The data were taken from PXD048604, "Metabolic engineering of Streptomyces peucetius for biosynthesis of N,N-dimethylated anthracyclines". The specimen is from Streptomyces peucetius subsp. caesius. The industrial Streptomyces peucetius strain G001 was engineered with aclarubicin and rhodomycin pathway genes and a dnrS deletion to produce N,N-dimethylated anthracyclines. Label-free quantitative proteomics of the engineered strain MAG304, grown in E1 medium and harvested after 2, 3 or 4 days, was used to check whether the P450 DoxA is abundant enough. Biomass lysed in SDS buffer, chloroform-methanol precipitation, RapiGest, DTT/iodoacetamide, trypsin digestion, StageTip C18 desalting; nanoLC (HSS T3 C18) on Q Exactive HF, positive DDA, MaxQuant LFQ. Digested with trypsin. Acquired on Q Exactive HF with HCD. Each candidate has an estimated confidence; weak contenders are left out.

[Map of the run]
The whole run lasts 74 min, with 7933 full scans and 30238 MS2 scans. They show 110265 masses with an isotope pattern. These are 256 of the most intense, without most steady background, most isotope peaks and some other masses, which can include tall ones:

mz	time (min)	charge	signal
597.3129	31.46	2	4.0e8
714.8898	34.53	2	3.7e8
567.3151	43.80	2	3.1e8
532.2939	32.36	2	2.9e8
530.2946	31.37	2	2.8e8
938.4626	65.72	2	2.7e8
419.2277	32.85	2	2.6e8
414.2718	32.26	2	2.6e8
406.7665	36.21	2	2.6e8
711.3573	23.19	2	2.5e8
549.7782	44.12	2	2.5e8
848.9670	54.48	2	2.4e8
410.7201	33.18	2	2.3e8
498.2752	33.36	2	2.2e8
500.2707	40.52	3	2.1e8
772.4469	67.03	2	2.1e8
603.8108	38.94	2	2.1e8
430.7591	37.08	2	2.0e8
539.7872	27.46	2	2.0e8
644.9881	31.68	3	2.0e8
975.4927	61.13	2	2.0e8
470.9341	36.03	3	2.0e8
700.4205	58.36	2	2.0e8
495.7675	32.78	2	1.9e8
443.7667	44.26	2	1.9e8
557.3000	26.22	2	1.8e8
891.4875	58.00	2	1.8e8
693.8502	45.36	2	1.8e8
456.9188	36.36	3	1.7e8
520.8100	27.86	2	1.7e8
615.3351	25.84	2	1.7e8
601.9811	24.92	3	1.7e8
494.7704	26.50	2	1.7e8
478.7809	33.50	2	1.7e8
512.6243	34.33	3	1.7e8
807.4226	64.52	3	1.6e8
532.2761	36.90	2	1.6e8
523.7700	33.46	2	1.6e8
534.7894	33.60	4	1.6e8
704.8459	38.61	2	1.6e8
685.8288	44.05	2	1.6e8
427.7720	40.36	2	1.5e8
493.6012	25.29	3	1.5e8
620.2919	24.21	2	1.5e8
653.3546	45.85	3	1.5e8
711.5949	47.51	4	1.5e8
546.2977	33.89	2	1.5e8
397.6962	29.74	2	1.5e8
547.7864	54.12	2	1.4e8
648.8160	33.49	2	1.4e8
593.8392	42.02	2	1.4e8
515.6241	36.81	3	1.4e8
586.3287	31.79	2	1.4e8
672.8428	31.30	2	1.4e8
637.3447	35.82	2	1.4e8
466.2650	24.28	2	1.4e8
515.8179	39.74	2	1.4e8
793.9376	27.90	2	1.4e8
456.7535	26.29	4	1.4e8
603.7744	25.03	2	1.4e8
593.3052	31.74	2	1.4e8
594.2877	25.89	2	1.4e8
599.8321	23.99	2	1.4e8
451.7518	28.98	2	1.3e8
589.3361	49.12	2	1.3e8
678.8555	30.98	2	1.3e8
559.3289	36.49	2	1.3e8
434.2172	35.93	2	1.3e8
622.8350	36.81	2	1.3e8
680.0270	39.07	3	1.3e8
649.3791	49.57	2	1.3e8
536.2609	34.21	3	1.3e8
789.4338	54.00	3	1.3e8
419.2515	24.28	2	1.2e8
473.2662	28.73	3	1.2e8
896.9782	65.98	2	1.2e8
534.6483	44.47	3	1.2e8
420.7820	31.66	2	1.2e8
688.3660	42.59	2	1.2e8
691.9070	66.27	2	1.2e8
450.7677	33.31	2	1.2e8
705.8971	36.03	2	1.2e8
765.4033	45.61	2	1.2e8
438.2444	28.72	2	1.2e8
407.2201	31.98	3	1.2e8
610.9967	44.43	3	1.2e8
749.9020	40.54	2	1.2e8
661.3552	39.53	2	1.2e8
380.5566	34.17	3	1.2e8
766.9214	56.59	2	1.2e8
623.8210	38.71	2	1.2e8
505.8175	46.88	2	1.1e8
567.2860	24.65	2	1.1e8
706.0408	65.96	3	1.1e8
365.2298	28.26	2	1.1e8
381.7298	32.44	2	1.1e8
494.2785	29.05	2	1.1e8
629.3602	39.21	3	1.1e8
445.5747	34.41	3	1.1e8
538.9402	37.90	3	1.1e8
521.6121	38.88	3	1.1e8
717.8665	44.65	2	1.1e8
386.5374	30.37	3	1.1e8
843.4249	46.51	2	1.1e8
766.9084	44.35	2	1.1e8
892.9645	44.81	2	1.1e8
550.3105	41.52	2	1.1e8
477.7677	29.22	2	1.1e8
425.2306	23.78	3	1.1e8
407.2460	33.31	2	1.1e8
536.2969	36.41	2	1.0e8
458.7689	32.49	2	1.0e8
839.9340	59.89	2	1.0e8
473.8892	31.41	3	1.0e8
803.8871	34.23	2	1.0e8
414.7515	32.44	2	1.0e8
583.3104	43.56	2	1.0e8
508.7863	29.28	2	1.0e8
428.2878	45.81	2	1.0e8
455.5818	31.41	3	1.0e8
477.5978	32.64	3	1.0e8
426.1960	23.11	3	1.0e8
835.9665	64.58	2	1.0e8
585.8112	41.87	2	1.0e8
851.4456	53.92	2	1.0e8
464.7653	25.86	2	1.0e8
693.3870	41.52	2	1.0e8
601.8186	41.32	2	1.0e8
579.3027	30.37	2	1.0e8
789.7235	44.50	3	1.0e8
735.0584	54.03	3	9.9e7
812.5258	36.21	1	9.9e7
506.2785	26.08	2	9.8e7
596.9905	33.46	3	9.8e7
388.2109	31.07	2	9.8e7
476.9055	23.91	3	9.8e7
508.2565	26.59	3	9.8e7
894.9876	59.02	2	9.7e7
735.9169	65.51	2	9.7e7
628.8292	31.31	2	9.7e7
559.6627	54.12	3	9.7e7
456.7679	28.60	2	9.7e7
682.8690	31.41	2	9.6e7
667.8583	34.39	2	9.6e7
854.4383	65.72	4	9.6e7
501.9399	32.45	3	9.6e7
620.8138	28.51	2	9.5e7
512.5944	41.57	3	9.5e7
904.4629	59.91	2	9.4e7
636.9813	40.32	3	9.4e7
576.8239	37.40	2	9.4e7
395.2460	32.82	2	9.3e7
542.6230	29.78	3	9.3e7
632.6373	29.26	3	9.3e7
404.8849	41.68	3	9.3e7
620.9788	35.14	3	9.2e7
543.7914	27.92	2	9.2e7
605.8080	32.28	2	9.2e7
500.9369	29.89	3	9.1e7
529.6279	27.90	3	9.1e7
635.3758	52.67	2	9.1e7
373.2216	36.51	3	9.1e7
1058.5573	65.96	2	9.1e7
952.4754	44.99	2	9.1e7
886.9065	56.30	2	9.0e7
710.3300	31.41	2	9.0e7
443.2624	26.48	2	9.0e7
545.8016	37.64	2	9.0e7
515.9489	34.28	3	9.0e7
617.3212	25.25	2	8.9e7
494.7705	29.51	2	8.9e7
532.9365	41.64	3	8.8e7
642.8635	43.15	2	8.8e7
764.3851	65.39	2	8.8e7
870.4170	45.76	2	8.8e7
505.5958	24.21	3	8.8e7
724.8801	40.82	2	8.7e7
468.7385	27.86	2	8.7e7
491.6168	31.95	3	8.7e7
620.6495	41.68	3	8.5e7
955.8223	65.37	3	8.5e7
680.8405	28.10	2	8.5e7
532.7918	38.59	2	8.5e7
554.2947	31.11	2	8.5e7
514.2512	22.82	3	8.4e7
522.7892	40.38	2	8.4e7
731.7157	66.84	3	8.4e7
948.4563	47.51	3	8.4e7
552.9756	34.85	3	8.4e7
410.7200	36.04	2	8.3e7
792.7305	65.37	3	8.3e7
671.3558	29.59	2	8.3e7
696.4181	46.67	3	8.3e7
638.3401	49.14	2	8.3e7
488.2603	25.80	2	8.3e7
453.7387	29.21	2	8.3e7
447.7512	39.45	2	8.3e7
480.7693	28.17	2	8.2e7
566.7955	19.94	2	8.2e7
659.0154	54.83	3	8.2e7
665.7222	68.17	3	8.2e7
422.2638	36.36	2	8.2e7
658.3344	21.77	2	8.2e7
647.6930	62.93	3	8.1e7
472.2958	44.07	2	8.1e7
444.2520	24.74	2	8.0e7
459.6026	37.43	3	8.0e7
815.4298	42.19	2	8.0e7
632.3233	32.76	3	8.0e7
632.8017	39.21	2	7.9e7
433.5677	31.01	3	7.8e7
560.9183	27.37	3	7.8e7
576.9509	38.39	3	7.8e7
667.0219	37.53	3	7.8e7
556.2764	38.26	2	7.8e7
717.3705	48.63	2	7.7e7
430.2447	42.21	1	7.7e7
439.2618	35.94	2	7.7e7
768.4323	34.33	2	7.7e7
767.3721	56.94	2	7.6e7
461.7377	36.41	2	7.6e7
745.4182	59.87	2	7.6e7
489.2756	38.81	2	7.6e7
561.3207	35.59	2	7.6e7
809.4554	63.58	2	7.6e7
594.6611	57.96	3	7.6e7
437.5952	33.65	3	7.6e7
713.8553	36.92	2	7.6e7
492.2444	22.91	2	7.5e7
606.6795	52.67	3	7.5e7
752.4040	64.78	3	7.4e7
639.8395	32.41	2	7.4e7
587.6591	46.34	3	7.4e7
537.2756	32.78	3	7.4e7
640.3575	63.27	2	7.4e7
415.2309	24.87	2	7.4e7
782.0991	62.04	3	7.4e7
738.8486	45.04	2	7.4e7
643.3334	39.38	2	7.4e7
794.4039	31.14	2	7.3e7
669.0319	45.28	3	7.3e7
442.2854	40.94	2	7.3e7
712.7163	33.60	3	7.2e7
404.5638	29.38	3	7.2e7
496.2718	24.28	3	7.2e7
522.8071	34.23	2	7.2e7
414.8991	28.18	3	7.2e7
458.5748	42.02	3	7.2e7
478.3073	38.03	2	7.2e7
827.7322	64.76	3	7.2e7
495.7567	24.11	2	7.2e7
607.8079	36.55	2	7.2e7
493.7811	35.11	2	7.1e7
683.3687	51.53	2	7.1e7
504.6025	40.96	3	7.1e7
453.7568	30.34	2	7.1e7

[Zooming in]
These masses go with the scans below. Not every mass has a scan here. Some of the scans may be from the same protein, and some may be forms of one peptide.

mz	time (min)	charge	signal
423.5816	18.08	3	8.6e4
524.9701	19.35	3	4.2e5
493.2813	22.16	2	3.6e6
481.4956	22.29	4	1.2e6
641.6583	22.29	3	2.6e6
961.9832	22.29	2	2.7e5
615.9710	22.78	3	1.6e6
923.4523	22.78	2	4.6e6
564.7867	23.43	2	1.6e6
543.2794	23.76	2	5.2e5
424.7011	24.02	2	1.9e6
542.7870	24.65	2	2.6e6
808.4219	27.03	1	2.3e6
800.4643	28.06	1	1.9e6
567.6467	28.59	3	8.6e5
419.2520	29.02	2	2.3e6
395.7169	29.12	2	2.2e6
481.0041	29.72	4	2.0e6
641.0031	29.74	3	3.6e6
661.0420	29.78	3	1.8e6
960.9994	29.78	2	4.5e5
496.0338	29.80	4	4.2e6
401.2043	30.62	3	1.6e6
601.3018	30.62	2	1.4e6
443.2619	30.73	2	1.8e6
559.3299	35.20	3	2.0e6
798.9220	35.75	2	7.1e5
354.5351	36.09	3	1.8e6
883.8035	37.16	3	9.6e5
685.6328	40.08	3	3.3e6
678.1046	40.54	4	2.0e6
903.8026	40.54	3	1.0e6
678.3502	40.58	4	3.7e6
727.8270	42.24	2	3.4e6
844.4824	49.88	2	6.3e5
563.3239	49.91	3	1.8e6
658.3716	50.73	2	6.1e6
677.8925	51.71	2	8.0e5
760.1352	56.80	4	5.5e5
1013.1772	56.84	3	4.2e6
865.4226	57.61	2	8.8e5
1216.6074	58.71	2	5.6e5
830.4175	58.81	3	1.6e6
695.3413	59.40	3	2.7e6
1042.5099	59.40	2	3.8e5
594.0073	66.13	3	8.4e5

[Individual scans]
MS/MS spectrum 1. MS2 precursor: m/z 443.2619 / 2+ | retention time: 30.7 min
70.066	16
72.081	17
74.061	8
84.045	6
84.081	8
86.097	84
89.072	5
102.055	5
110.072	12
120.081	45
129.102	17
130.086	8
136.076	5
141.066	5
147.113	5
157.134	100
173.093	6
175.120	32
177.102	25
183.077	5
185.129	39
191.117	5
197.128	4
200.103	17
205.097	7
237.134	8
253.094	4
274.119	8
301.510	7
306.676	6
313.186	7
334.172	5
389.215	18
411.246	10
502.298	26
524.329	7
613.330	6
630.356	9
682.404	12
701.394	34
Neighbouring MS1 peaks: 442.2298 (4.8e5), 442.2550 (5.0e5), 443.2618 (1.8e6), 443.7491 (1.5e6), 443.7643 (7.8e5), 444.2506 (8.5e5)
Leading candidate: AIAQIVDR
How sure: probable
Matched peaks: 72.081 (imm. V), 84.045 (imm. Q-NH3), 86.097 (imm. L/I), 157.134 (a2), 175.120 (y1), 185.129 (b2), 200.103 (internal-AQ), 306.676 (y5-H2O++), 313.186 (internal-IAQ), 389.215 (y3), 502.298 (y4), 613.330 (y5-NH3), 630.356 (y5), 701.394 (y6)

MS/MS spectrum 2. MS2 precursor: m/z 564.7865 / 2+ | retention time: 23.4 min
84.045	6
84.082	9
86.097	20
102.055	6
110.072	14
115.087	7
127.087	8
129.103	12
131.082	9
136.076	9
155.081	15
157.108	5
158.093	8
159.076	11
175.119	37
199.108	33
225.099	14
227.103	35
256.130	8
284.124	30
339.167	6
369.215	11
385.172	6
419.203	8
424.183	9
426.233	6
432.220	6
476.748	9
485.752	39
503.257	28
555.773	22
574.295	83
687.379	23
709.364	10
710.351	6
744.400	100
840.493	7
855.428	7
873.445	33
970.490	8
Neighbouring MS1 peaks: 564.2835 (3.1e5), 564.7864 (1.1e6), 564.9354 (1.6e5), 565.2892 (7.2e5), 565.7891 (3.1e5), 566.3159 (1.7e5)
Leading candidate: TGPEGIAAQER
How sure: confident
Matched peaks: 84.045 (imm. E-H2O), 86.097 (imm. L/I), 102.055 (imm. E), 127.087 (internal-GP-CO), 131.082 (a2), 155.081 (internal-GP), 157.108 (y1-H2O), 158.093 (y1-NH3), 159.076 (b2), 175.119 (y1), 199.108 (internal-PE-CO), 227.103 (internal-PE), 256.130 (b3), 284.124 (internal-GPE), 385.172 (b4), 424.183 (b5-H2O), 432.220 (y3), 476.748 (y9-H2O++), 485.752 (y9++), 503.257 (y4), 574.295 (y5), 687.379 (y6), 744.400 (y7), 855.428 (y8-H2O), 873.445 (y8), 970.490 (y9)

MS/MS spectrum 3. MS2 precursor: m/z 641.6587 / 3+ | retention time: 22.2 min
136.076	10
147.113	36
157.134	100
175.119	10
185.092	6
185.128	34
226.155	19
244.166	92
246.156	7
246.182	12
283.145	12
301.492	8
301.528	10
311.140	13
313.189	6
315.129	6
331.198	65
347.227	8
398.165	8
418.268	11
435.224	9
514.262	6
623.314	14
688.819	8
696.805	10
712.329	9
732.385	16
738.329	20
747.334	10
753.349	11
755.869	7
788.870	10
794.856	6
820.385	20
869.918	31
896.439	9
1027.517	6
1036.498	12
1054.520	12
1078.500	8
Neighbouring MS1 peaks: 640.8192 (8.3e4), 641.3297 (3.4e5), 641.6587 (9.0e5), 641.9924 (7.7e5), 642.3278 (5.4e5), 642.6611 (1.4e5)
Leading candidate: AIVEDRPDGTHANEATVK
How sure: confident
Matched peaks: 147.113 (y1), 157.134 (a2), 185.128 (b2), 246.182 (y2), 315.129 (internal-ANE), 347.227 (y3), 418.268 (y4), 435.224 (y8++), 514.262 (y10++), 688.819 (b13++), 732.385 (y7), 753.349 (b14++), 755.869 (y14++), 788.870 (b15++), 820.385 (y15++), 869.918 (y16++), 896.439 (b8), 1027.517 (y10), 1036.498 (b10-H2O), 1054.520 (b10)

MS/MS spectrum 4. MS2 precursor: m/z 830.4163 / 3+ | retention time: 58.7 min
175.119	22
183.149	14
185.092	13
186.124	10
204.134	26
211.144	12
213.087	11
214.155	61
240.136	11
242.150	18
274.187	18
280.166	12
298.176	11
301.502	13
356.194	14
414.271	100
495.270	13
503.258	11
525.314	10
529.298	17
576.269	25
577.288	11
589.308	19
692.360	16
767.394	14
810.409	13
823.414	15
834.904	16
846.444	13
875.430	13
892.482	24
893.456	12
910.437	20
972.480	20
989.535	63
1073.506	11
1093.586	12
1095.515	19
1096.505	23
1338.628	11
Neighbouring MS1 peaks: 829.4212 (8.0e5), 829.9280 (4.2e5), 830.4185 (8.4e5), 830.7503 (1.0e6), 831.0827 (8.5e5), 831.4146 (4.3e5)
Leading candidate: [Carbamidomethyl]-ALNFEKDYGIEYPSLYDPIGK
How sure: likely
Matched peaks: 183.149 (internal-PI-CO), 185.092 (internal-PS), 186.124 (y2-H2O), 204.134 (y2), 211.144 (internal-PI), 213.087 (internal-DP), 214.155 (a2), 242.150 (b2), 280.166 (internal-PSL-H2O), 298.176 (internal-PSL), 356.194 (b3), 414.271 (y4), 495.270 (y9++), 503.258 (b4), 529.298 (y5), 576.269 (internal-PSLYD), 692.360 (y6), 875.430 (b7), 892.482 (y8), 989.535 (y9), 1095.515 (b9)

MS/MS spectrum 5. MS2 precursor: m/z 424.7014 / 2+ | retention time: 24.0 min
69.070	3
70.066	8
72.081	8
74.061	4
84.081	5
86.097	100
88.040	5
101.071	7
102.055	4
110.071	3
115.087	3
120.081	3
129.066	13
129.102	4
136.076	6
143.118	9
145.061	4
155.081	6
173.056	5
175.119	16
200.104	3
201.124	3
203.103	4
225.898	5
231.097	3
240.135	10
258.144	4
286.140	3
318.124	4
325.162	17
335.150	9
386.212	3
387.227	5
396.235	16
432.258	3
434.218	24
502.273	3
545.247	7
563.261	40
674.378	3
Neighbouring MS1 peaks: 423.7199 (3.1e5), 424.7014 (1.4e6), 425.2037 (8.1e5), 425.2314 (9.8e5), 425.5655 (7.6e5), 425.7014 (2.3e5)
Leading candidate: DGIEVC[Carbamidomethyl]R
How sure: likely
Alternatives: DGLEVC[Carbamidomethyl]R (unlikely)
Leucine and isoleucine cannot be told apart here.
Matched peaks (top candidate): 72.081 (imm. V), 86.097 (imm. L/I), 88.040 (a1), 102.055 (imm. E), 145.061 (a2), 173.056 (b2), 175.119 (y1), 258.144 (a3), 286.140 (b3), 318.124 (y2-NH3), 335.150 (y2), 434.218 (y3), 545.247 (y4-H2O), 563.261 (y4)

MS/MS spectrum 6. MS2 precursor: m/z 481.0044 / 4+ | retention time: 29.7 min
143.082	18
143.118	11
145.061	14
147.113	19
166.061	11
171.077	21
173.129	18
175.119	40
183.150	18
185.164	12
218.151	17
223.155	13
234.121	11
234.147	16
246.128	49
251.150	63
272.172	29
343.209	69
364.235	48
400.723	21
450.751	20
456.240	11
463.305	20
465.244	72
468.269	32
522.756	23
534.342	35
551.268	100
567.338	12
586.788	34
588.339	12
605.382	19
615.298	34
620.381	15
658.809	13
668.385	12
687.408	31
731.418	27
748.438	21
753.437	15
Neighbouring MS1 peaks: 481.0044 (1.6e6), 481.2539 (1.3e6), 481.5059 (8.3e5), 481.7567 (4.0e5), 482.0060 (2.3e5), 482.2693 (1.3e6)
Leading candidate: LHLVAASGAGDEDTVGRPR
How sure: confident
Matched peaks: 143.082 (internal-AA), 145.061 (internal-SG), 175.119 (y1), 223.155 (a2), 251.150 (b2), 272.172 (y2), 343.209 (y6++), 364.235 (b3), 400.723 (y7++), 456.240 (y8-H2O++), 463.305 (b4), 465.244 (y8++), 468.269 (y4-NH3), 522.756 (y9++), 534.342 (b5), 551.268 (y10++), 567.338 (y5-NH3), 586.788 (y11++), 605.382 (b6), 615.298 (y12++), 658.809 (y13++), 668.385 (y6-NH3), 731.418 (b8-H2O)

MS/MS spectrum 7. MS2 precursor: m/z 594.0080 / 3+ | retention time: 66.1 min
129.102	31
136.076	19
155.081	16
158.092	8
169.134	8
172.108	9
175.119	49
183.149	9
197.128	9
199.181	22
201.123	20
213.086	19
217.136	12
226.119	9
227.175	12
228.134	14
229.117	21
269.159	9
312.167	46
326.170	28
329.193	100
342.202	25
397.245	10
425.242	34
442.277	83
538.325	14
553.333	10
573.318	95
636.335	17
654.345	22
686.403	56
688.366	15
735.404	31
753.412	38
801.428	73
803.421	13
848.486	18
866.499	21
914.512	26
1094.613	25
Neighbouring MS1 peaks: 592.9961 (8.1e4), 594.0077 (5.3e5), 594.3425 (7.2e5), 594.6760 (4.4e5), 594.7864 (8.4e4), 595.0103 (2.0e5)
Leading candidate: EAKPDLVLLDLMLPGR
How sure: confident
Matched peaks: 155.081 (internal-PG), 158.092 (y1-NH3), 175.119 (y1), 199.181 (internal-LL-CO), 201.123 (internal-DL-CO), 213.086 (internal-PD), 227.175 (internal-LL), 229.117 (internal-DL), 312.167 (y3-NH3), 326.170 (internal-PDL), 329.193 (y3), 342.202 (internal-LLD), 425.242 (b8-NH3++), 442.277 (y4), 538.325 (internal-PDLVL), 573.318 (y5), 636.335 (b6-H2O), 654.345 (b6), 686.403 (y6), 735.404 (b7-H2O), 753.412 (b7), 801.428 (y7), 848.486 (b8-H2O), 866.499 (b8), 914.512 (y8), 1094.613 (b10)

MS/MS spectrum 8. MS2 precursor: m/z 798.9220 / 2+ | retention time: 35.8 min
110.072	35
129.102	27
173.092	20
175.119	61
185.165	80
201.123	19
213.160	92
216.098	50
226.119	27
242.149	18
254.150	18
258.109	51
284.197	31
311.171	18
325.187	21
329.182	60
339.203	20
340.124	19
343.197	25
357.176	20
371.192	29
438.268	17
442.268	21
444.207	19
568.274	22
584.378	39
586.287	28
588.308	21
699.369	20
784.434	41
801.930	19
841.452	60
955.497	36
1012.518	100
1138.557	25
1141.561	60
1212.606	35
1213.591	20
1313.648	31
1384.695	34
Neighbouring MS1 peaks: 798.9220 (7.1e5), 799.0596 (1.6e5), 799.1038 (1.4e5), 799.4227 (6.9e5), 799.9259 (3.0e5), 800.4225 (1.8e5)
Leading candidate: IVATAEGNGPVNALDR
How sure: confident
Matched peaks: 173.092 (internal-AT), 175.119 (y1), 185.165 (a2), 213.160 (b2), 254.150 (internal-GPV), 258.109 (internal-AEG), 284.197 (b3), 311.171 (internal-PVN), 343.197 (internal-VATA), 438.268 (b5-H2O), 588.308 (y5), 784.434 (y7), 841.452 (y8), 955.497 (y9), 1012.518 (y10), 1141.561 (y11), 1212.606 (y12), 1313.648 (y13), 1384.695 (y14)

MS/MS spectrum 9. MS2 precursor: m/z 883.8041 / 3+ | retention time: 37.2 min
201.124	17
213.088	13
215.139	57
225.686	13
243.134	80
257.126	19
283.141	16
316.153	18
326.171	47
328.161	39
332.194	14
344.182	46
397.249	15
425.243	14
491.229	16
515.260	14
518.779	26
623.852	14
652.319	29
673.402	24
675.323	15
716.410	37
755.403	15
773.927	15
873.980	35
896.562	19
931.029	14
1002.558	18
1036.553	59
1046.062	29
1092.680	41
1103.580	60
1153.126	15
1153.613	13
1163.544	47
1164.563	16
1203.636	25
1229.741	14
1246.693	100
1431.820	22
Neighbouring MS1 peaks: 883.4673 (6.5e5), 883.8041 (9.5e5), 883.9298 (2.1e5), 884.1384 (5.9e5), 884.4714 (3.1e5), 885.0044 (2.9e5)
Leading candidate: LETVDSGSISIDGKPLPHEGKELAR as its M+1 isotope
How sure: probable
Matched peaks: 201.124 (internal-TV), 215.139 (a2), 243.134 (b2), 316.153 (internal-TVD), 326.171 (b3-H2O), 344.182 (b3), 425.243 (b4-H2O), 518.779 (y9++), 623.852 (y11++), 673.402 (y6), 716.410 (y13++), 773.927 (y14++), 873.980 (y16++), 1002.558 (y19++), 1036.553 (y9), 1046.062 (y20++), 1103.580 (y21++), 1153.126 (y22++), 1203.636 (y23++), 1246.693 (y11), 1431.820 (y13)

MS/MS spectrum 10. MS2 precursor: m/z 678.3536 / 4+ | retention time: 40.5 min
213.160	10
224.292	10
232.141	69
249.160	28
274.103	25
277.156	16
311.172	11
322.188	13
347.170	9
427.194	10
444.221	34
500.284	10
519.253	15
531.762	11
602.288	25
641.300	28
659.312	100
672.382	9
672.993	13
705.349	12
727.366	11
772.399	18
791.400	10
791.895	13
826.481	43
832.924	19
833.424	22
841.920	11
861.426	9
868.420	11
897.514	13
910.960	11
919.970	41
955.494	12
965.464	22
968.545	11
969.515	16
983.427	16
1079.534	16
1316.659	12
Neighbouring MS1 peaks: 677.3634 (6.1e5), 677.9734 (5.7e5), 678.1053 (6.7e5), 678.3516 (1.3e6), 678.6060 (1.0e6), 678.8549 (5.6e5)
Leading candidate: LVMHTLHNAALDHGATVGVLGGTPDGR as its M+1 isotope
How sure: probable
Matched peaks: 213.160 (b2), 232.141 (y2), 347.170 (y3), 427.194 (y4-NH3), 444.221 (y4), 602.288 (y6), 641.300 (y7-H2O), 659.312 (y7), 727.366 (b13++), 772.399 (y8), 791.400 (b15++), 791.895 (b15++ iso1), 832.924 (b16-H2O++), 833.424 (b16-NH3++), 841.920 (b16++), 910.960 (b18-H2O++), 919.970 (b18++), 969.515 (b19++), 1316.659 (b12)

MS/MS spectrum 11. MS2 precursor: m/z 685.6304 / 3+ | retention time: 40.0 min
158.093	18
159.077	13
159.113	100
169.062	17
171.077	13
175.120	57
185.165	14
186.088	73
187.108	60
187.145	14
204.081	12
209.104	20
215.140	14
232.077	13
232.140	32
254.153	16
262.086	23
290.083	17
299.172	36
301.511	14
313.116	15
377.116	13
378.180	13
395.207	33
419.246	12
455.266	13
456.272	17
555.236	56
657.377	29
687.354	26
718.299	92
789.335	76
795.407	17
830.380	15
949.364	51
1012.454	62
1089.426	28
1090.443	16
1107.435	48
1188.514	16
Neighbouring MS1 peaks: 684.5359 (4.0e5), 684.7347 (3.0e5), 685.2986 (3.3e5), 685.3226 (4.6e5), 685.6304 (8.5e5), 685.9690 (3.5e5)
Leading candidate: unknown

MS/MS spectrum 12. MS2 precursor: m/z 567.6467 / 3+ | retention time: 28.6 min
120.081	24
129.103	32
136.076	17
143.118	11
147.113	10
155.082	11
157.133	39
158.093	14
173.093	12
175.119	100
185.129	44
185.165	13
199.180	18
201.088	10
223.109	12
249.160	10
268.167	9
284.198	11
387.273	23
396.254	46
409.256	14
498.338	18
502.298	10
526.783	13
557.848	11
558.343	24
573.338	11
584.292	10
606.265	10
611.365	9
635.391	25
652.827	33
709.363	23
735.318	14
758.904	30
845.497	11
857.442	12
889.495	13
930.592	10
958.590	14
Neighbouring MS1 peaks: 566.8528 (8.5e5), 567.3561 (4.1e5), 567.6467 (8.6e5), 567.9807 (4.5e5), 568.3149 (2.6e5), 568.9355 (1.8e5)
Leading candidate: ALVIHDRDAHADVLR
How sure: confident
Matched peaks: 157.133 (a2), 158.093 (y1-NH3), 175.119 (y1), 185.129 (b2), 284.198 (b3), 387.273 (y3), 502.298 (y4), 526.783 (y9++), 573.338 (y5), 584.292 (y10++), 652.827 (y11++), 709.363 (y12++), 758.904 (y13++)

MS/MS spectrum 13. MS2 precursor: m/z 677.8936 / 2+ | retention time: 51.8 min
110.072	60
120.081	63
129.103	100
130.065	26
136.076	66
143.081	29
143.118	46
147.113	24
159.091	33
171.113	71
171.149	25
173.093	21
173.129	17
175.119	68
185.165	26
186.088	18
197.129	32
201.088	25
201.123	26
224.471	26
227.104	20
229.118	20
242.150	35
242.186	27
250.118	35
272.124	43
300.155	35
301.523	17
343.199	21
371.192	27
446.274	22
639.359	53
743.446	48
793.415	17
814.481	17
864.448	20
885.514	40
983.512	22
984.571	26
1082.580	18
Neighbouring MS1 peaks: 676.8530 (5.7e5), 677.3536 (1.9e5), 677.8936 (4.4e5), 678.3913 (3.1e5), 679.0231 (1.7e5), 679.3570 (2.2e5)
Leading candidate: VAAEVAAPTVWLK
How sure: confident
Matched peaks: 129.103 (y1-H2O), 143.118 (a2), 147.113 (y1), 159.091 (imm. W), 171.113 (b2), 242.150 (b3), 242.186 (y2-H2O), 272.124 (internal-AAE), 300.155 (internal-AEV), 343.199 (a4), 371.192 (b4), 446.274 (y3), 743.446 (y6), 814.481 (y7), 885.514 (y8), 984.571 (y9)

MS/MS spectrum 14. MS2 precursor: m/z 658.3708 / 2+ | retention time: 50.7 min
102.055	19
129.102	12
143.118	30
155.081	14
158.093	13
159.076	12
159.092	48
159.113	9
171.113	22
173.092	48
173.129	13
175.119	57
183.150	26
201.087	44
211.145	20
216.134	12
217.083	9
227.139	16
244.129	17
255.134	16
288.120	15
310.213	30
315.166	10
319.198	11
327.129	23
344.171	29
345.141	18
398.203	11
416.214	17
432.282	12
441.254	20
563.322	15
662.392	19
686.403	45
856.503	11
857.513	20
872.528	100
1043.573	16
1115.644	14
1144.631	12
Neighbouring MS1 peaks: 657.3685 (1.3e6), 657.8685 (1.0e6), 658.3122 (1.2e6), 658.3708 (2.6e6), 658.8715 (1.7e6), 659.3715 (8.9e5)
Leading candidate: AESGVPIVMLTAK
How sure: confident
Matched peaks: 102.055 (imm. E), 129.102 (y1-H2O), 173.092 (a2), 201.087 (b2), 244.129 (internal-SGV), 288.120 (b3), 310.213 (internal-VPI), 319.198 (y3), 327.129 (b4-H2O), 345.141 (b4), 432.282 (y4), 441.254 (internal-PIVM), 563.322 (y5), 662.392 (y6), 872.528 (y8), 1115.644 (y11)

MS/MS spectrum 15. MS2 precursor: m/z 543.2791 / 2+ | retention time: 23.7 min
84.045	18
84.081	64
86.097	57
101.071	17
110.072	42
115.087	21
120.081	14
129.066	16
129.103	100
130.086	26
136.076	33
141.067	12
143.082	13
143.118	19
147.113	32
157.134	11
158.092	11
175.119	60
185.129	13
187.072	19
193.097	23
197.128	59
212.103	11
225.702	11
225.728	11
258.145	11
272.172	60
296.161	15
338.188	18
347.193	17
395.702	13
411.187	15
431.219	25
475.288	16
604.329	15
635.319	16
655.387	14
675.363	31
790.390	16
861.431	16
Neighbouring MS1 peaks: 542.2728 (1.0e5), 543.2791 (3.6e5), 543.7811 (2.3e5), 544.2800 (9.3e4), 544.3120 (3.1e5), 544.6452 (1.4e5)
Leading candidate: [Gln->pyro-Glu]-QIADAEKAEK
How sure: confident
Matched peaks: 84.045 (a1), 84.081 (imm. K-NH3), 86.097 (imm. L/I), 101.071 (imm. Q), 129.103 (y1-H2O), 130.086 (y1-NH3), 147.113 (y1), 197.128 (a2), 258.145 (y2-H2O), 296.161 (b3), 338.188 (y6++), 347.193 (y3), 395.702 (y7++), 411.187 (b4), 431.219 (y8++), 475.288 (y4), 604.329 (y5), 675.363 (y6), 790.390 (y7), 861.431 (y8)

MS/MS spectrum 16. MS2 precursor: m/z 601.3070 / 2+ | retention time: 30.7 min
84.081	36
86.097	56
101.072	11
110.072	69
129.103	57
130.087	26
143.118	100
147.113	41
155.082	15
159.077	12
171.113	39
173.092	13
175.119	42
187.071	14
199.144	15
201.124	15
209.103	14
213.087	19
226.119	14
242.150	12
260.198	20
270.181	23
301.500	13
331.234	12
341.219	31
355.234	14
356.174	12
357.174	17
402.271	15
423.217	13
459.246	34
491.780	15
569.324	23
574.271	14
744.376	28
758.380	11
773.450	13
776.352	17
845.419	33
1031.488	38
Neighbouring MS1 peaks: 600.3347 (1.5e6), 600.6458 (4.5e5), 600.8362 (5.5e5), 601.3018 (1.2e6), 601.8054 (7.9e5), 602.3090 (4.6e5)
Leading candidate: AVGETGLDHFR
How sure: probable
Matched peaks: 86.097 (imm. L/I), 110.072 (imm. H), 143.118 (a2), 159.077 (internal-TG), 171.113 (b2), 175.119 (y1), 187.071 (internal-GE), 357.174 (b4), 423.217 (y7++), 459.246 (y3), 574.271 (y4), 744.376 (y6), 845.419 (y7), 1031.488 (y9)

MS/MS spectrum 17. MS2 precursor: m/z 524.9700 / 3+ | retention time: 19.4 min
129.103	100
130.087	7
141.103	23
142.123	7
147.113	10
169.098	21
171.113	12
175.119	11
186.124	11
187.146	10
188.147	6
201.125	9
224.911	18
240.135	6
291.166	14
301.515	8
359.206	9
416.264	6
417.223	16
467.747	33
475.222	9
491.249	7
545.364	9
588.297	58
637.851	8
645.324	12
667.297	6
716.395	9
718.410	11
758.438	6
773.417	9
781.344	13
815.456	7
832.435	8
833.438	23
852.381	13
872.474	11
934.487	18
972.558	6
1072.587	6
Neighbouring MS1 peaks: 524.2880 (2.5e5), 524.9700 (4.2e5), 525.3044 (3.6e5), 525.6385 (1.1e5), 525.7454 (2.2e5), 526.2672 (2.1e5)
Leading candidate: [Carbamidomethyl]-KAVTTTVVKPAEGSK
How sure: possible
Alternatives: K[Carbamidomethyl]AVTTTVVKPAEGSK (unlikely)
Localization is not certain.
Matched peaks (top candidate): 129.103 (y1-H2O), 130.087 (y1-NH3), 147.113 (y1), 186.124 (b1), 240.135 (b2-NH3), 291.166 (y3), 491.249 (y5), 588.297 (y6), 716.395 (y7), 758.438 (b7), 815.456 (y8)

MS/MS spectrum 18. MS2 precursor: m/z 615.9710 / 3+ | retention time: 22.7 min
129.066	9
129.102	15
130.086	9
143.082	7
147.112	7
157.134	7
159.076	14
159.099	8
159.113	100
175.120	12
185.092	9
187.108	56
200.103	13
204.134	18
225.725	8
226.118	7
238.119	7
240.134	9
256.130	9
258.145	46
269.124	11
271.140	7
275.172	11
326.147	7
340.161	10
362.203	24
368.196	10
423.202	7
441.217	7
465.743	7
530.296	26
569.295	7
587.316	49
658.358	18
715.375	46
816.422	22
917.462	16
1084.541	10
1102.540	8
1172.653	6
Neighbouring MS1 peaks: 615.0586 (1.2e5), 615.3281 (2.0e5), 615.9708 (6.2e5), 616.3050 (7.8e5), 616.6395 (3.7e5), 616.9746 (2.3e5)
Leading candidate: SVAAGAESAGGATTGAGPASAGK
How sure: confident
Matched peaks: 129.066 (internal-AG), 129.102 (y1-H2O), 130.086 (y1-NH3), 143.082 (internal-AA), 147.112 (y1), 159.076 (internal-SA), 159.113 (a2), 187.108 (b2), 200.103 (internal-AAG), 204.134 (y2), 226.118 (internal-AGP), 238.119 (internal-PAS-H2O), 240.134 (b3-H2O), 256.130 (internal-PAS), 258.145 (b3), 271.140 (internal-AAGA), 275.172 (y3), 362.203 (y4), 368.196 (b5-H2O), 530.296 (y6), 587.316 (y7), 658.358 (y8), 715.375 (y9), 816.422 (y10), 917.462 (y11), 1084.541 (y14-H2O), 1102.540 (y14)

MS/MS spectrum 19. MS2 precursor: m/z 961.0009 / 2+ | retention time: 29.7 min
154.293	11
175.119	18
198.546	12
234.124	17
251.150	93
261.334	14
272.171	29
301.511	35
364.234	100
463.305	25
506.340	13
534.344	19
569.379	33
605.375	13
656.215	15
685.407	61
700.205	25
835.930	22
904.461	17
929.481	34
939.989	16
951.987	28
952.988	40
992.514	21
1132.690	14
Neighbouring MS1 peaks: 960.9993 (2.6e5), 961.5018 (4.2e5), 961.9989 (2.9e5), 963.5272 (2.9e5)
The same neutral mass as scan 6, in a different charge state and at about the same time. The peaks in common include scan 6's b2, b3, b4, b5, b6, y1 and y2.
Leading candidate: LHLVAASGAGDEDTVGRPR
How sure: confident
Matched peaks: 175.119 (y1), 251.150 (b2), 272.171 (y2), 364.234 (b3), 463.305 (b4), 534.344 (b5), 605.375 (b6), 685.407 (y6), 835.930 (y17++), 904.461 (y18++), 929.481 (y8), 951.987 (p-H2O++), 992.514 (b11)

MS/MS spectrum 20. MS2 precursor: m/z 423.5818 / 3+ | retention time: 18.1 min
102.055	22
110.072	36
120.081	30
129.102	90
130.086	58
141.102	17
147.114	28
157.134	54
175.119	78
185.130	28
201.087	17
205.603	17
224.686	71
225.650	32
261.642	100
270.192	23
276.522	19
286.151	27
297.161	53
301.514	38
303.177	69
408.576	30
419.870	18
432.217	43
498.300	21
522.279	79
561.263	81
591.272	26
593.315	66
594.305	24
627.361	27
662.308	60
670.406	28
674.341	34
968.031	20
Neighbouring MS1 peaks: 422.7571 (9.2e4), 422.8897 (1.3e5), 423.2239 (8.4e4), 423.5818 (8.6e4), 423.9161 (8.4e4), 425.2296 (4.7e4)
Leading candidate: no peptide assigned

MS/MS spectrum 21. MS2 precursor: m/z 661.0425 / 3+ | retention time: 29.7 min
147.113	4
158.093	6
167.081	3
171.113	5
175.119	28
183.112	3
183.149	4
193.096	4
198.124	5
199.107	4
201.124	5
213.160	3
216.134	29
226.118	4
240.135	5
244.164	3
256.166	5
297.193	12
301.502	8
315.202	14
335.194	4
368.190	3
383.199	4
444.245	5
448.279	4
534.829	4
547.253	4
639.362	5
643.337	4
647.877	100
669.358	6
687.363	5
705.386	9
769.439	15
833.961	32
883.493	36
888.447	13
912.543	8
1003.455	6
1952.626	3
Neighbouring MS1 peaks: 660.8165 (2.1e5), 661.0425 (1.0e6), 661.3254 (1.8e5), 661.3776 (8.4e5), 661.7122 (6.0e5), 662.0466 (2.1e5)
Leading candidate: SKVEKDPERPEIVVTVR
How sure: confident
Matched peaks: 158.093 (y1-NH3), 175.119 (y1), 183.112 (internal-VT-H2O), 198.124 (b2-H2O), 199.107 (b2-NH3), 201.124 (internal-VT), 213.160 (internal-IV), 216.134 (b2), 297.193 (b3-H2O), 315.202 (b3), 444.245 (b4), 534.829 (y9++), 639.362 (y11-NH3++), 647.877 (y11++), 669.358 (b6-H2O), 687.363 (b6), 705.386 (y12++), 769.439 (y13++), 833.961 (y14++), 883.493 (y15++), 912.543 (y8)

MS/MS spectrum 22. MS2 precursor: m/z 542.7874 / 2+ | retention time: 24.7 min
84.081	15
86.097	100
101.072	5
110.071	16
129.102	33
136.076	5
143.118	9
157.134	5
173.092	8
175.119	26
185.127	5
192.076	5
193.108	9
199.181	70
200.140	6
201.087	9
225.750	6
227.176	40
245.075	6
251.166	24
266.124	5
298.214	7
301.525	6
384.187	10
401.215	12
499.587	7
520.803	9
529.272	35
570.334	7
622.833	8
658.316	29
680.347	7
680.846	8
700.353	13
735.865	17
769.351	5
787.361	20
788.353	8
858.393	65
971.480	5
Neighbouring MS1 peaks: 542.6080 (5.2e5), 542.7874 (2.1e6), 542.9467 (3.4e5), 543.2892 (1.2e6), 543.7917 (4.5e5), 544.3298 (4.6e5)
Leading candidate: ILAEEGAPER
How sure: confident
Matched peaks: 86.097 (imm. L/I), 157.134 (internal-LA-CO), 173.092 (internal-AE-CO), 175.119 (y1), 185.127 (internal-LA), 199.181 (a2), 201.087 (internal-AE), 227.176 (b2), 298.214 (b3), 384.187 (y3-NH3), 401.215 (y3), 529.272 (y5), 658.316 (y6), 769.351 (y7-H2O), 787.361 (y7), 858.393 (y8), 971.480 (y9)

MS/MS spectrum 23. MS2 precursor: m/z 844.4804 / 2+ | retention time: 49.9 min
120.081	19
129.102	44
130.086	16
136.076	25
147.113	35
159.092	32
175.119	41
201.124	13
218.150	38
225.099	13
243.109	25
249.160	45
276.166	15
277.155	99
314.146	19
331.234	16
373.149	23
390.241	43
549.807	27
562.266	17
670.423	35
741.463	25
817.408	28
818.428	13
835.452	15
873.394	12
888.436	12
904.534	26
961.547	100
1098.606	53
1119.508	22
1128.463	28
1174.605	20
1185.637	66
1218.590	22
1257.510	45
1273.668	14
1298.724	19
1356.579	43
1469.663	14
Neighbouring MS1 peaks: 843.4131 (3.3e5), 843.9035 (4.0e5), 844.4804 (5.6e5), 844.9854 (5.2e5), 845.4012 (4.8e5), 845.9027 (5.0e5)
Leading candidate: IYLLSHGYAPVVTVR
How sure: confident
Matched peaks: 136.076 (imm. Y), 175.119 (y1), 201.124 (internal-LS), 225.099 (internal-SH), 249.160 (a2), 277.155 (b2), 390.241 (b3), 549.807 (y10++), 670.423 (y6), 741.463 (y7), 904.534 (y8), 961.547 (y9), 1098.606 (y10), 1185.637 (y11), 1298.724 (y12)
Apparently also in the isolation window: ADWVVC[Carbamidomethyl]AAPLTDDTR/2 at m/z 845.40, with 276.166 (y2), 373.149 (b3), 817.408 (y7), 873.394 (b8), 1119.508 (y10)

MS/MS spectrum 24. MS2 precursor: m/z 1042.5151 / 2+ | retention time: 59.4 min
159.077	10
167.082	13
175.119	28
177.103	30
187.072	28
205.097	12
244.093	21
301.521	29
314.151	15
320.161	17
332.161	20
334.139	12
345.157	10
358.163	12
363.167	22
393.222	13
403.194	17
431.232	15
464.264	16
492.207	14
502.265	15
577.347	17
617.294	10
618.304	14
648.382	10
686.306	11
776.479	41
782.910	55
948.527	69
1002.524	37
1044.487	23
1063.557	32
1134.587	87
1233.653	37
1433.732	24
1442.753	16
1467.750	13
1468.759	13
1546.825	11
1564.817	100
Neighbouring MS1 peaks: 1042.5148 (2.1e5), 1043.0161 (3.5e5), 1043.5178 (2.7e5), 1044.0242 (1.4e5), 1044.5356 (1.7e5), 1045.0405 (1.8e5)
Leading candidate: GEGFEPSFVADGDKALAAFR
How sure: confident
Matched peaks: 159.077 (a2), 175.119 (y1), 177.103 (internal-GF-CO), 187.072 (b2), 205.097 (internal-GF), 244.093 (b3), 314.151 (internal-PSF-H2O), 332.161 (internal-PSF), 334.139 (internal-EGF), 393.222 (y3), 431.232 (internal-PSFV), 464.264 (y4), 502.265 (internal-PSFVA), 577.347 (y5), 617.294 (internal-PSFVAD), 648.382 (y6), 776.479 (y7), 782.910 (y15++), 948.527 (y9), 1063.557 (y10), 1134.587 (y11), 1233.653 (y12), 1467.750 (y14), 1468.759 (y14 iso1), 1564.817 (y15)

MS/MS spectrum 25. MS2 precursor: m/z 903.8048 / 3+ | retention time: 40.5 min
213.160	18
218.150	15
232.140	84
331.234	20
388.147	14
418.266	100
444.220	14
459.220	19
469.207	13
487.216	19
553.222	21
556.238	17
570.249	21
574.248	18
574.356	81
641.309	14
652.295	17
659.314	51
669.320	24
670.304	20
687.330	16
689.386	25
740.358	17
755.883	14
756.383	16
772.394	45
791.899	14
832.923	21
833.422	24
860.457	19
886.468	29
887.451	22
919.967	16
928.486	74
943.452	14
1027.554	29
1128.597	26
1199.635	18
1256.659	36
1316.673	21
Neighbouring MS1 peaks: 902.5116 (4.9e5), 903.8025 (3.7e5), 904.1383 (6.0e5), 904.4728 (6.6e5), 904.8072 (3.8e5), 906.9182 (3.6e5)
Leading candidate: LVMHTLHNAALDHGATVGVLGGTPDGR
How sure: probable
Matched peaks: 213.160 (b2), 232.140 (y2), 444.220 (y4), 659.314 (y7), 755.883 (b14++), 756.383 (b14++ iso1), 772.394 (y8), 832.923 (b16-H2O++), 833.422 (b16-H2O++ iso1), 919.967 (b18++), 928.486 (y10), 1027.554 (y11), 1128.597 (y12), 1199.635 (y13), 1256.659 (y14), 1316.673 (b12)

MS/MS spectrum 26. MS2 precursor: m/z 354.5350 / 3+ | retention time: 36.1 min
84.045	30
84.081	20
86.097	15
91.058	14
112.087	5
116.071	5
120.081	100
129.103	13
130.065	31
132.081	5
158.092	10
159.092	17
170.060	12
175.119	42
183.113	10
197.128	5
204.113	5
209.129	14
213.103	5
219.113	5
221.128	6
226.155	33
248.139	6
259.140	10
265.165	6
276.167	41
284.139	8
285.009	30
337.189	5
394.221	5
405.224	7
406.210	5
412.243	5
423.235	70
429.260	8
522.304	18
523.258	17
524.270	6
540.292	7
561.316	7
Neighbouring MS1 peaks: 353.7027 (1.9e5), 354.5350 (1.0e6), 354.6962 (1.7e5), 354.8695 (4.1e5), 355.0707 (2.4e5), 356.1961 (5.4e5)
Leading candidate: KPWQVFTR
How sure: confident
Matched peaks: 84.045 (imm. Q-NH3), 84.081 (imm. K-NH3), 112.087 (imm. R-NH3), 120.081 (imm. F), 158.092 (y1-NH3), 159.092 (imm. W), 175.119 (y1), 209.129 (b2-NH3), 226.155 (b2), 259.140 (y2-NH3), 276.167 (y2), 284.139 (internal-PW), 394.221 (b3-H2O), 405.224 (y3-H2O), 406.210 (y3-NH3), 423.235 (y3), 522.304 (y4), 540.292 (b4)

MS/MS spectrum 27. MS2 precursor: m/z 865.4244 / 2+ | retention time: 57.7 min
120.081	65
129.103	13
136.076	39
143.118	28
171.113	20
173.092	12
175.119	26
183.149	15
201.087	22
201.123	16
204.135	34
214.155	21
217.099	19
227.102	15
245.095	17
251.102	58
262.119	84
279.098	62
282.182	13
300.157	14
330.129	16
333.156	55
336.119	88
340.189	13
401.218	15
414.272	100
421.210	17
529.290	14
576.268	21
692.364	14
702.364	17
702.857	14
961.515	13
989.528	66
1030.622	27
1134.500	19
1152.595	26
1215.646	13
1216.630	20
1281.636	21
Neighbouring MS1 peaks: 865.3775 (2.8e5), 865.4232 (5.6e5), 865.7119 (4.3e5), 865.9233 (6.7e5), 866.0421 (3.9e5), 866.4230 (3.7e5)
Leading candidate: DYGIEYPSLYDPIGK
How sure: confident
Matched peaks: 129.103 (y1-H2O), 136.076 (imm. Y), 143.118 (internal-GI-CO), 171.113 (internal-GI), 201.123 (internal-SL), 204.135 (y2), 251.102 (a2), 279.098 (b2), 300.157 (internal-GIE), 336.119 (b3), 414.272 (y4), 576.268 (internal-PSLYD), 692.364 (y6), 989.528 (y9), 1152.595 (y10), 1281.636 (y11)

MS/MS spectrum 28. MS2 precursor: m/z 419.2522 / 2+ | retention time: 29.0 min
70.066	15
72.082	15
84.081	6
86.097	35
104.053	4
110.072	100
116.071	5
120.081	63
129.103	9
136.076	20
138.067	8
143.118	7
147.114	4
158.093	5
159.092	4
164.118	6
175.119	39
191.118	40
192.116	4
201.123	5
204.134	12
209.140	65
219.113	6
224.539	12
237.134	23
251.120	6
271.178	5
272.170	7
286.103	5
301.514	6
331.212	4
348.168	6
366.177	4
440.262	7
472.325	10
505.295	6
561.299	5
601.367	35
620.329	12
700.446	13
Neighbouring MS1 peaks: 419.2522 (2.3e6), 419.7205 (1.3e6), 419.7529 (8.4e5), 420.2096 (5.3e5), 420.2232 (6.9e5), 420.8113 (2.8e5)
Leading candidate: HVELALR
How sure: confident
Matched peaks: 72.082 (imm. V), 86.097 (imm. L/I), 110.072 (imm. H), 158.093 (y1-NH3), 175.119 (y1), 209.140 (a2), 237.134 (b2), 271.178 (y2-NH3), 348.168 (b3-H2O), 366.177 (b3), 472.325 (y4), 601.367 (y5)

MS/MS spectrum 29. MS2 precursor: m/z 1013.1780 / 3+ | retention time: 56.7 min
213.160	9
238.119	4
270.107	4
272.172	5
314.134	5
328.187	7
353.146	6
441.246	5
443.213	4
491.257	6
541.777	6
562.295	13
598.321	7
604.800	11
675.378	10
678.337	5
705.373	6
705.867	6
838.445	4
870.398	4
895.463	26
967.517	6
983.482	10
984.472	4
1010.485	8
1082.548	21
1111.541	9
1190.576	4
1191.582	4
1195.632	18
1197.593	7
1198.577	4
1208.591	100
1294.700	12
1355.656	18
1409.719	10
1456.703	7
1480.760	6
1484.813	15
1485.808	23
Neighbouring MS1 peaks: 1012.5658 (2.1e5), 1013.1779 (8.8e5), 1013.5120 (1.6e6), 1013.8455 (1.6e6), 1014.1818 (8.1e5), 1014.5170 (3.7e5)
Leading candidate: LVDDPARTDVLVDATTFPTDGYIASSAAR
How sure: confident
Matched peaks: 213.160 (b2), 314.134 (internal-PTD), 328.187 (b3), 443.213 (b4), 491.257 (y5), 541.777 (b10++), 562.295 (y6), 598.321 (b11++), 604.800 (y12++), 675.378 (y7), 678.337 (y13++), 705.373 (b13++), 838.445 (y8), 895.463 (y9), 983.482 (b9), 1010.485 (y10), 1082.548 (b10), 1111.541 (y11), 1190.576 (y12-H2O), 1191.582 (y12-H2O iso1), 1195.632 (b11), 1208.591 (y12), 1294.700 (b12), 1355.656 (y13), 1409.719 (b13), 1456.703 (y14), 1480.760 (b14)

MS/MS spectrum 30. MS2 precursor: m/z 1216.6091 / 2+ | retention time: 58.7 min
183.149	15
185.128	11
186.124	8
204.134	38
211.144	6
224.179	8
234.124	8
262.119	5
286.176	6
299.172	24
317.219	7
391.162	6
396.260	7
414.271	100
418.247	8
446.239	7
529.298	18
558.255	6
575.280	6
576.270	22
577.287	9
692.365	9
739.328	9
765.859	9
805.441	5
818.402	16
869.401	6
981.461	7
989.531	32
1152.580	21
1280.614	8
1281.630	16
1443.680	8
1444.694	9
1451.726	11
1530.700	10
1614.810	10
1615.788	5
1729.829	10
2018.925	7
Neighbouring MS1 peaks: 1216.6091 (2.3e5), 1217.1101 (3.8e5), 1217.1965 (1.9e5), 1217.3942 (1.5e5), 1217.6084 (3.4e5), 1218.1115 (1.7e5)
Relative to scan 27, the neutral mass is about 702.37 Da heavier. Recurring here: scan 27's y2, y4, y6, y9, y10 and y11. Shifted by that mass: scan 27's b2 to 981.461 (b8 here).
Leading candidate: ALNFEKDYGIEYPSLYDPIGK
How sure: likely
Alternatives: AINFEKDYGIEYPSLYDPIGK (unlikely)
Leucine and isoleucine cannot be told apart here.
Matched peaks (top candidate): 183.149 (internal-PI-CO), 185.128 (b2), 186.124 (y2-H2O), 204.134 (y2), 211.144 (internal-PI), 234.124 (internal-NF-CO), 262.119 (internal-NF), 299.172 (b3), 317.219 (y3), 391.162 (internal-NFE), 396.260 (y4-H2O), 414.271 (y4), 418.247 (a4), 446.239 (b4), 529.298 (y5), 558.255 (b5-NH3), 575.280 (b5), 576.270 (internal-PSLYD), 692.365 (y6), 805.441 (y7), 818.402 (b7), 981.461 (b8), 989.531 (y9), 1152.580 (y10), 1280.614 (b11), 1281.630 (y11), 1443.680 (b12), 1444.694 (b12 iso1), 1451.726 (y13), 1614.810 (y14), 1729.829 (y15), 2018.925 (b17)

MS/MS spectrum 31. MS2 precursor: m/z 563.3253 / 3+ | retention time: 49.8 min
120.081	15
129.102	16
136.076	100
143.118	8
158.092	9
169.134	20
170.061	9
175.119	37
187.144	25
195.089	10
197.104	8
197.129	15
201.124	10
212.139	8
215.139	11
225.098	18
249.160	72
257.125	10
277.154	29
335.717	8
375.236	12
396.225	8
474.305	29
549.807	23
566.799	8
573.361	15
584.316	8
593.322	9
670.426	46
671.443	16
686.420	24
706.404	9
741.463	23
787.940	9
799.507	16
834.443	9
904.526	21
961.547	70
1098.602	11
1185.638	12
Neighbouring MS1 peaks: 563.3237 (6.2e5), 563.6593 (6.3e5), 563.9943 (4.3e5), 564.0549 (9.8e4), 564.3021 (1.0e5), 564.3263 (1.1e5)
Same neutral mass as scan 23, at another charge and at about the same time. The peaks in common include scan 23's y1, y6, y7, y8, y9, y10, y10++ and y11.
Leading candidate: IYLLSHGYAPVVTVR
How sure: confident
Matched peaks: 136.076 (imm. Y), 158.092 (y1-NH3), 169.134 (internal-PV-CO), 175.119 (y1), 195.089 (internal-HG), 197.104 (internal-SH-CO), 197.129 (internal-PV), 201.124 (internal-LS), 225.098 (internal-SH), 249.160 (a2), 277.154 (b2), 335.717 (y6++), 375.236 (y3), 474.305 (y4), 549.807 (y10++), 584.316 (y11-H2O++), 593.322 (y11++), 670.426 (y6), 706.404 (y13++), 741.463 (y7), 787.940 (y14++), 904.526 (y8), 961.547 (y9), 1098.602 (y10), 1185.638 (y11)

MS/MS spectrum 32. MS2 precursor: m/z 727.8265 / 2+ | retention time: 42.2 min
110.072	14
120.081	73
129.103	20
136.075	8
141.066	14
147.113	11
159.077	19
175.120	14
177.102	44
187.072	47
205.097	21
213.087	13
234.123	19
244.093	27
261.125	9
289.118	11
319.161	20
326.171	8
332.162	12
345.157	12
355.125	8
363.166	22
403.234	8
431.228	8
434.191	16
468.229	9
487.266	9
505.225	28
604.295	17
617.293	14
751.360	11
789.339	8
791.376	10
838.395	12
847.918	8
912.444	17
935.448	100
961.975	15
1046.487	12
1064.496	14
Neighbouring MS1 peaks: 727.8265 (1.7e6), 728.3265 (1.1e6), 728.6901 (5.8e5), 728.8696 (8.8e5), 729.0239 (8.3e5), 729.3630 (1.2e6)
Relative to scan 24, the neutral mass is about 629.38 Da lighter. Shared peaks include scan 24's b2 and b3. Shifted by that mass, divided by the ion's charge: scan 24's y10 to 434.191 (y4 here), y15 to 935.448 (y9 here), y15++ to 468.229 (y9++ here).
Leading candidate: GEGFEPSFVADGDK
How sure: confident
Matched peaks: 120.081 (imm. F), 129.103 (y1-H2O), 147.113 (y1), 159.077 (a2), 177.102 (internal-GF-CO), 187.072 (b2), 205.097 (internal-GF), 244.093 (b3), 319.161 (y3), 332.162 (internal-PSF), 431.228 (internal-PSFV), 434.191 (y4), 468.229 (y9++), 505.225 (y5), 604.295 (y6), 617.293 (internal-PSFVAD), 751.360 (y7), 838.395 (y8), 935.448 (y9), 1046.487 (y10-H2O), 1064.496 (y10)

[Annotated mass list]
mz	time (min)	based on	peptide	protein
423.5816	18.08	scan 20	unassigned	-
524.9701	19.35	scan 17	[Carbamidomethyl]-KAVTTTVVKPAEGSK (uncertain)	-
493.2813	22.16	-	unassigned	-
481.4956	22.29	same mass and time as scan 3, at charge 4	AIVEDRPDGTHANEATVK	cimA
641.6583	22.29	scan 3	AIVEDRPDGTHANEATVK	cimA
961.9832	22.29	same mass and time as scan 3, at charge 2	AIVEDRPDGTHANEATVK	cimA
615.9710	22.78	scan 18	SVAAGAESAGGATTGAGPASAGK	-
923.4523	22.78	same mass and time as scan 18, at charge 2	SVAAGAESAGGATTGAGPASAGK	-
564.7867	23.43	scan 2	TGPEGIAAQER	TatD family hydrolase (A0ABY6I6F9)
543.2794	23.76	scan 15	[Gln->pyro-Glu]-QIADAEKAEK	-
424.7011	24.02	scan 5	DGIEVC[Carbamidomethyl]R (I or L uncertain)	mtrA
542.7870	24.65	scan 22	ILAEEGAPER	TatD family hydrolase (A0ABY6I6F9)
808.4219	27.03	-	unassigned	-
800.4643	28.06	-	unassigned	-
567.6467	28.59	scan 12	ALVIHDRDAHADVLR	TatD family hydrolase (A0ABY6I6F9)
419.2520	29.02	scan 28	HVELALR	cimA
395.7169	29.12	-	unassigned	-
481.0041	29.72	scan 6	LHLVAASGAGDEDTVGRPR	-
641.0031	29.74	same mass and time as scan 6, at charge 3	LHLVAASGAGDEDTVGRPR	-
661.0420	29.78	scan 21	SKVEKDPERPEIVVTVR	mtrA
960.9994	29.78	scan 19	LHLVAASGAGDEDTVGRPR	-
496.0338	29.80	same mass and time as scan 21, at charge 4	SKVEKDPERPEIVVTVR	mtrA
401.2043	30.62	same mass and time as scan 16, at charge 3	AVGETGLDHFR	TatD family hydrolase (A0ABY6I6F9)
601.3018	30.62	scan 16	AVGETGLDHFR	TatD family hydrolase (A0ABY6I6F9)
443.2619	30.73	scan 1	AIAQIVDR	-
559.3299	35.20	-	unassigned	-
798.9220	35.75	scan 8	IVATAEGNGPVNALDR	cimA
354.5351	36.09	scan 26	KPWQVFTR	mtrA
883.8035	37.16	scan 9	LETVDSGSISIDGKPLPHEGKELAR as its M+1 isotope	-
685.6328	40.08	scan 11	unassigned	-
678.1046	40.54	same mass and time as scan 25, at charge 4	LVMHTLHNAALDHGATVGVLGGTPDGR	GNAT family N-acetyltransferase (A0ABY6IBI6)
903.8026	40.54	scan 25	LVMHTLHNAALDHGATVGVLGGTPDGR	GNAT family N-acetyltransferase (A0ABY6IBI6)
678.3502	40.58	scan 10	LVMHTLHNAALDHGATVGVLGGTPDGR as its M+1 isotope	GNAT family N-acetyltransferase (A0ABY6IBI6)
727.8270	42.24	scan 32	GEGFEPSFVADGDK	mtrA
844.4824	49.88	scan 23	IYLLSHGYAPVVTVR	-
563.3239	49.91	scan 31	IYLLSHGYAPVVTVR	-
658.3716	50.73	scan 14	AESGVPIVMLTAK	mtrA
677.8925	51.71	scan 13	VAAEVAAPTVWLK	GNAT family N-acetyltransferase (A0ABY6IBI6)
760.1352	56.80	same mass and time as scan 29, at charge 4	LVDDPARTDVLVDATTFPTDGYIASSAAR	-
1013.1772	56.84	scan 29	LVDDPARTDVLVDATTFPTDGYIASSAAR	-
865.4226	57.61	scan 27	DYGIEYPSLYDPIGK	TlpA family protein disulfide reductase (A0ABY6ICW1)
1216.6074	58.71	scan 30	ALNFEKDYGIEYPSLYDPIGK (I or L uncertain)	TlpA family protein disulfide reductase (A0ABY6ICW1)
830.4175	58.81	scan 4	[Carbamidomethyl]-ALNFEKDYGIEYPSLYDPIGK (uncertain)	TlpA family protein disulfide reductase (A0ABY6ICW1), if the peptide is right
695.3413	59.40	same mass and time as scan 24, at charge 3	GEGFEPSFVADGDKALAAFR	mtrA
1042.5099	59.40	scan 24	GEGFEPSFVADGDKALAAFR	mtrA
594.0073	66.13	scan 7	EAKPDLVLLDLMLPGR	mtrA

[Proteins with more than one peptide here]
- Scans 2, 12, 16 and 22: 4 peptides of TatD family hydrolase (OGH68_14575, A0ABY6I6F9). These scans cover residues 134-155 and 170-194 of its 299 residues.
- Scans 3, 8 and 28: 3 peptides of Citramalate synthase (cimA, A0ABY6IC80). These scans cover residues 123-129, 416-433 and 441-456 of its 539 residues.
- Scans 5, 7, 14, 21, 24, 26 and 32: 7 peptides of DNA-binding response regulator MtrA (mtrA, A0ABY6I871). These scans cover residues 24-66, 70-82, 165-172 and 200-216 of its 225 residues.
- Scans 10, 13 and 25: 2 peptides of GNAT family N-acetyltransferase (OGH68_24725, A0ABY6IBI6). These scans cover residues 59-71 and 165-191 of its 215 residues.
- Scans 27 and 30: 2 peptides of TlpA family protein disulfide reductase (OGH68_21000, A0ABY6ICW1). These scans cover residues 127-147 of its 199 residues. Scan 4 may belong here too.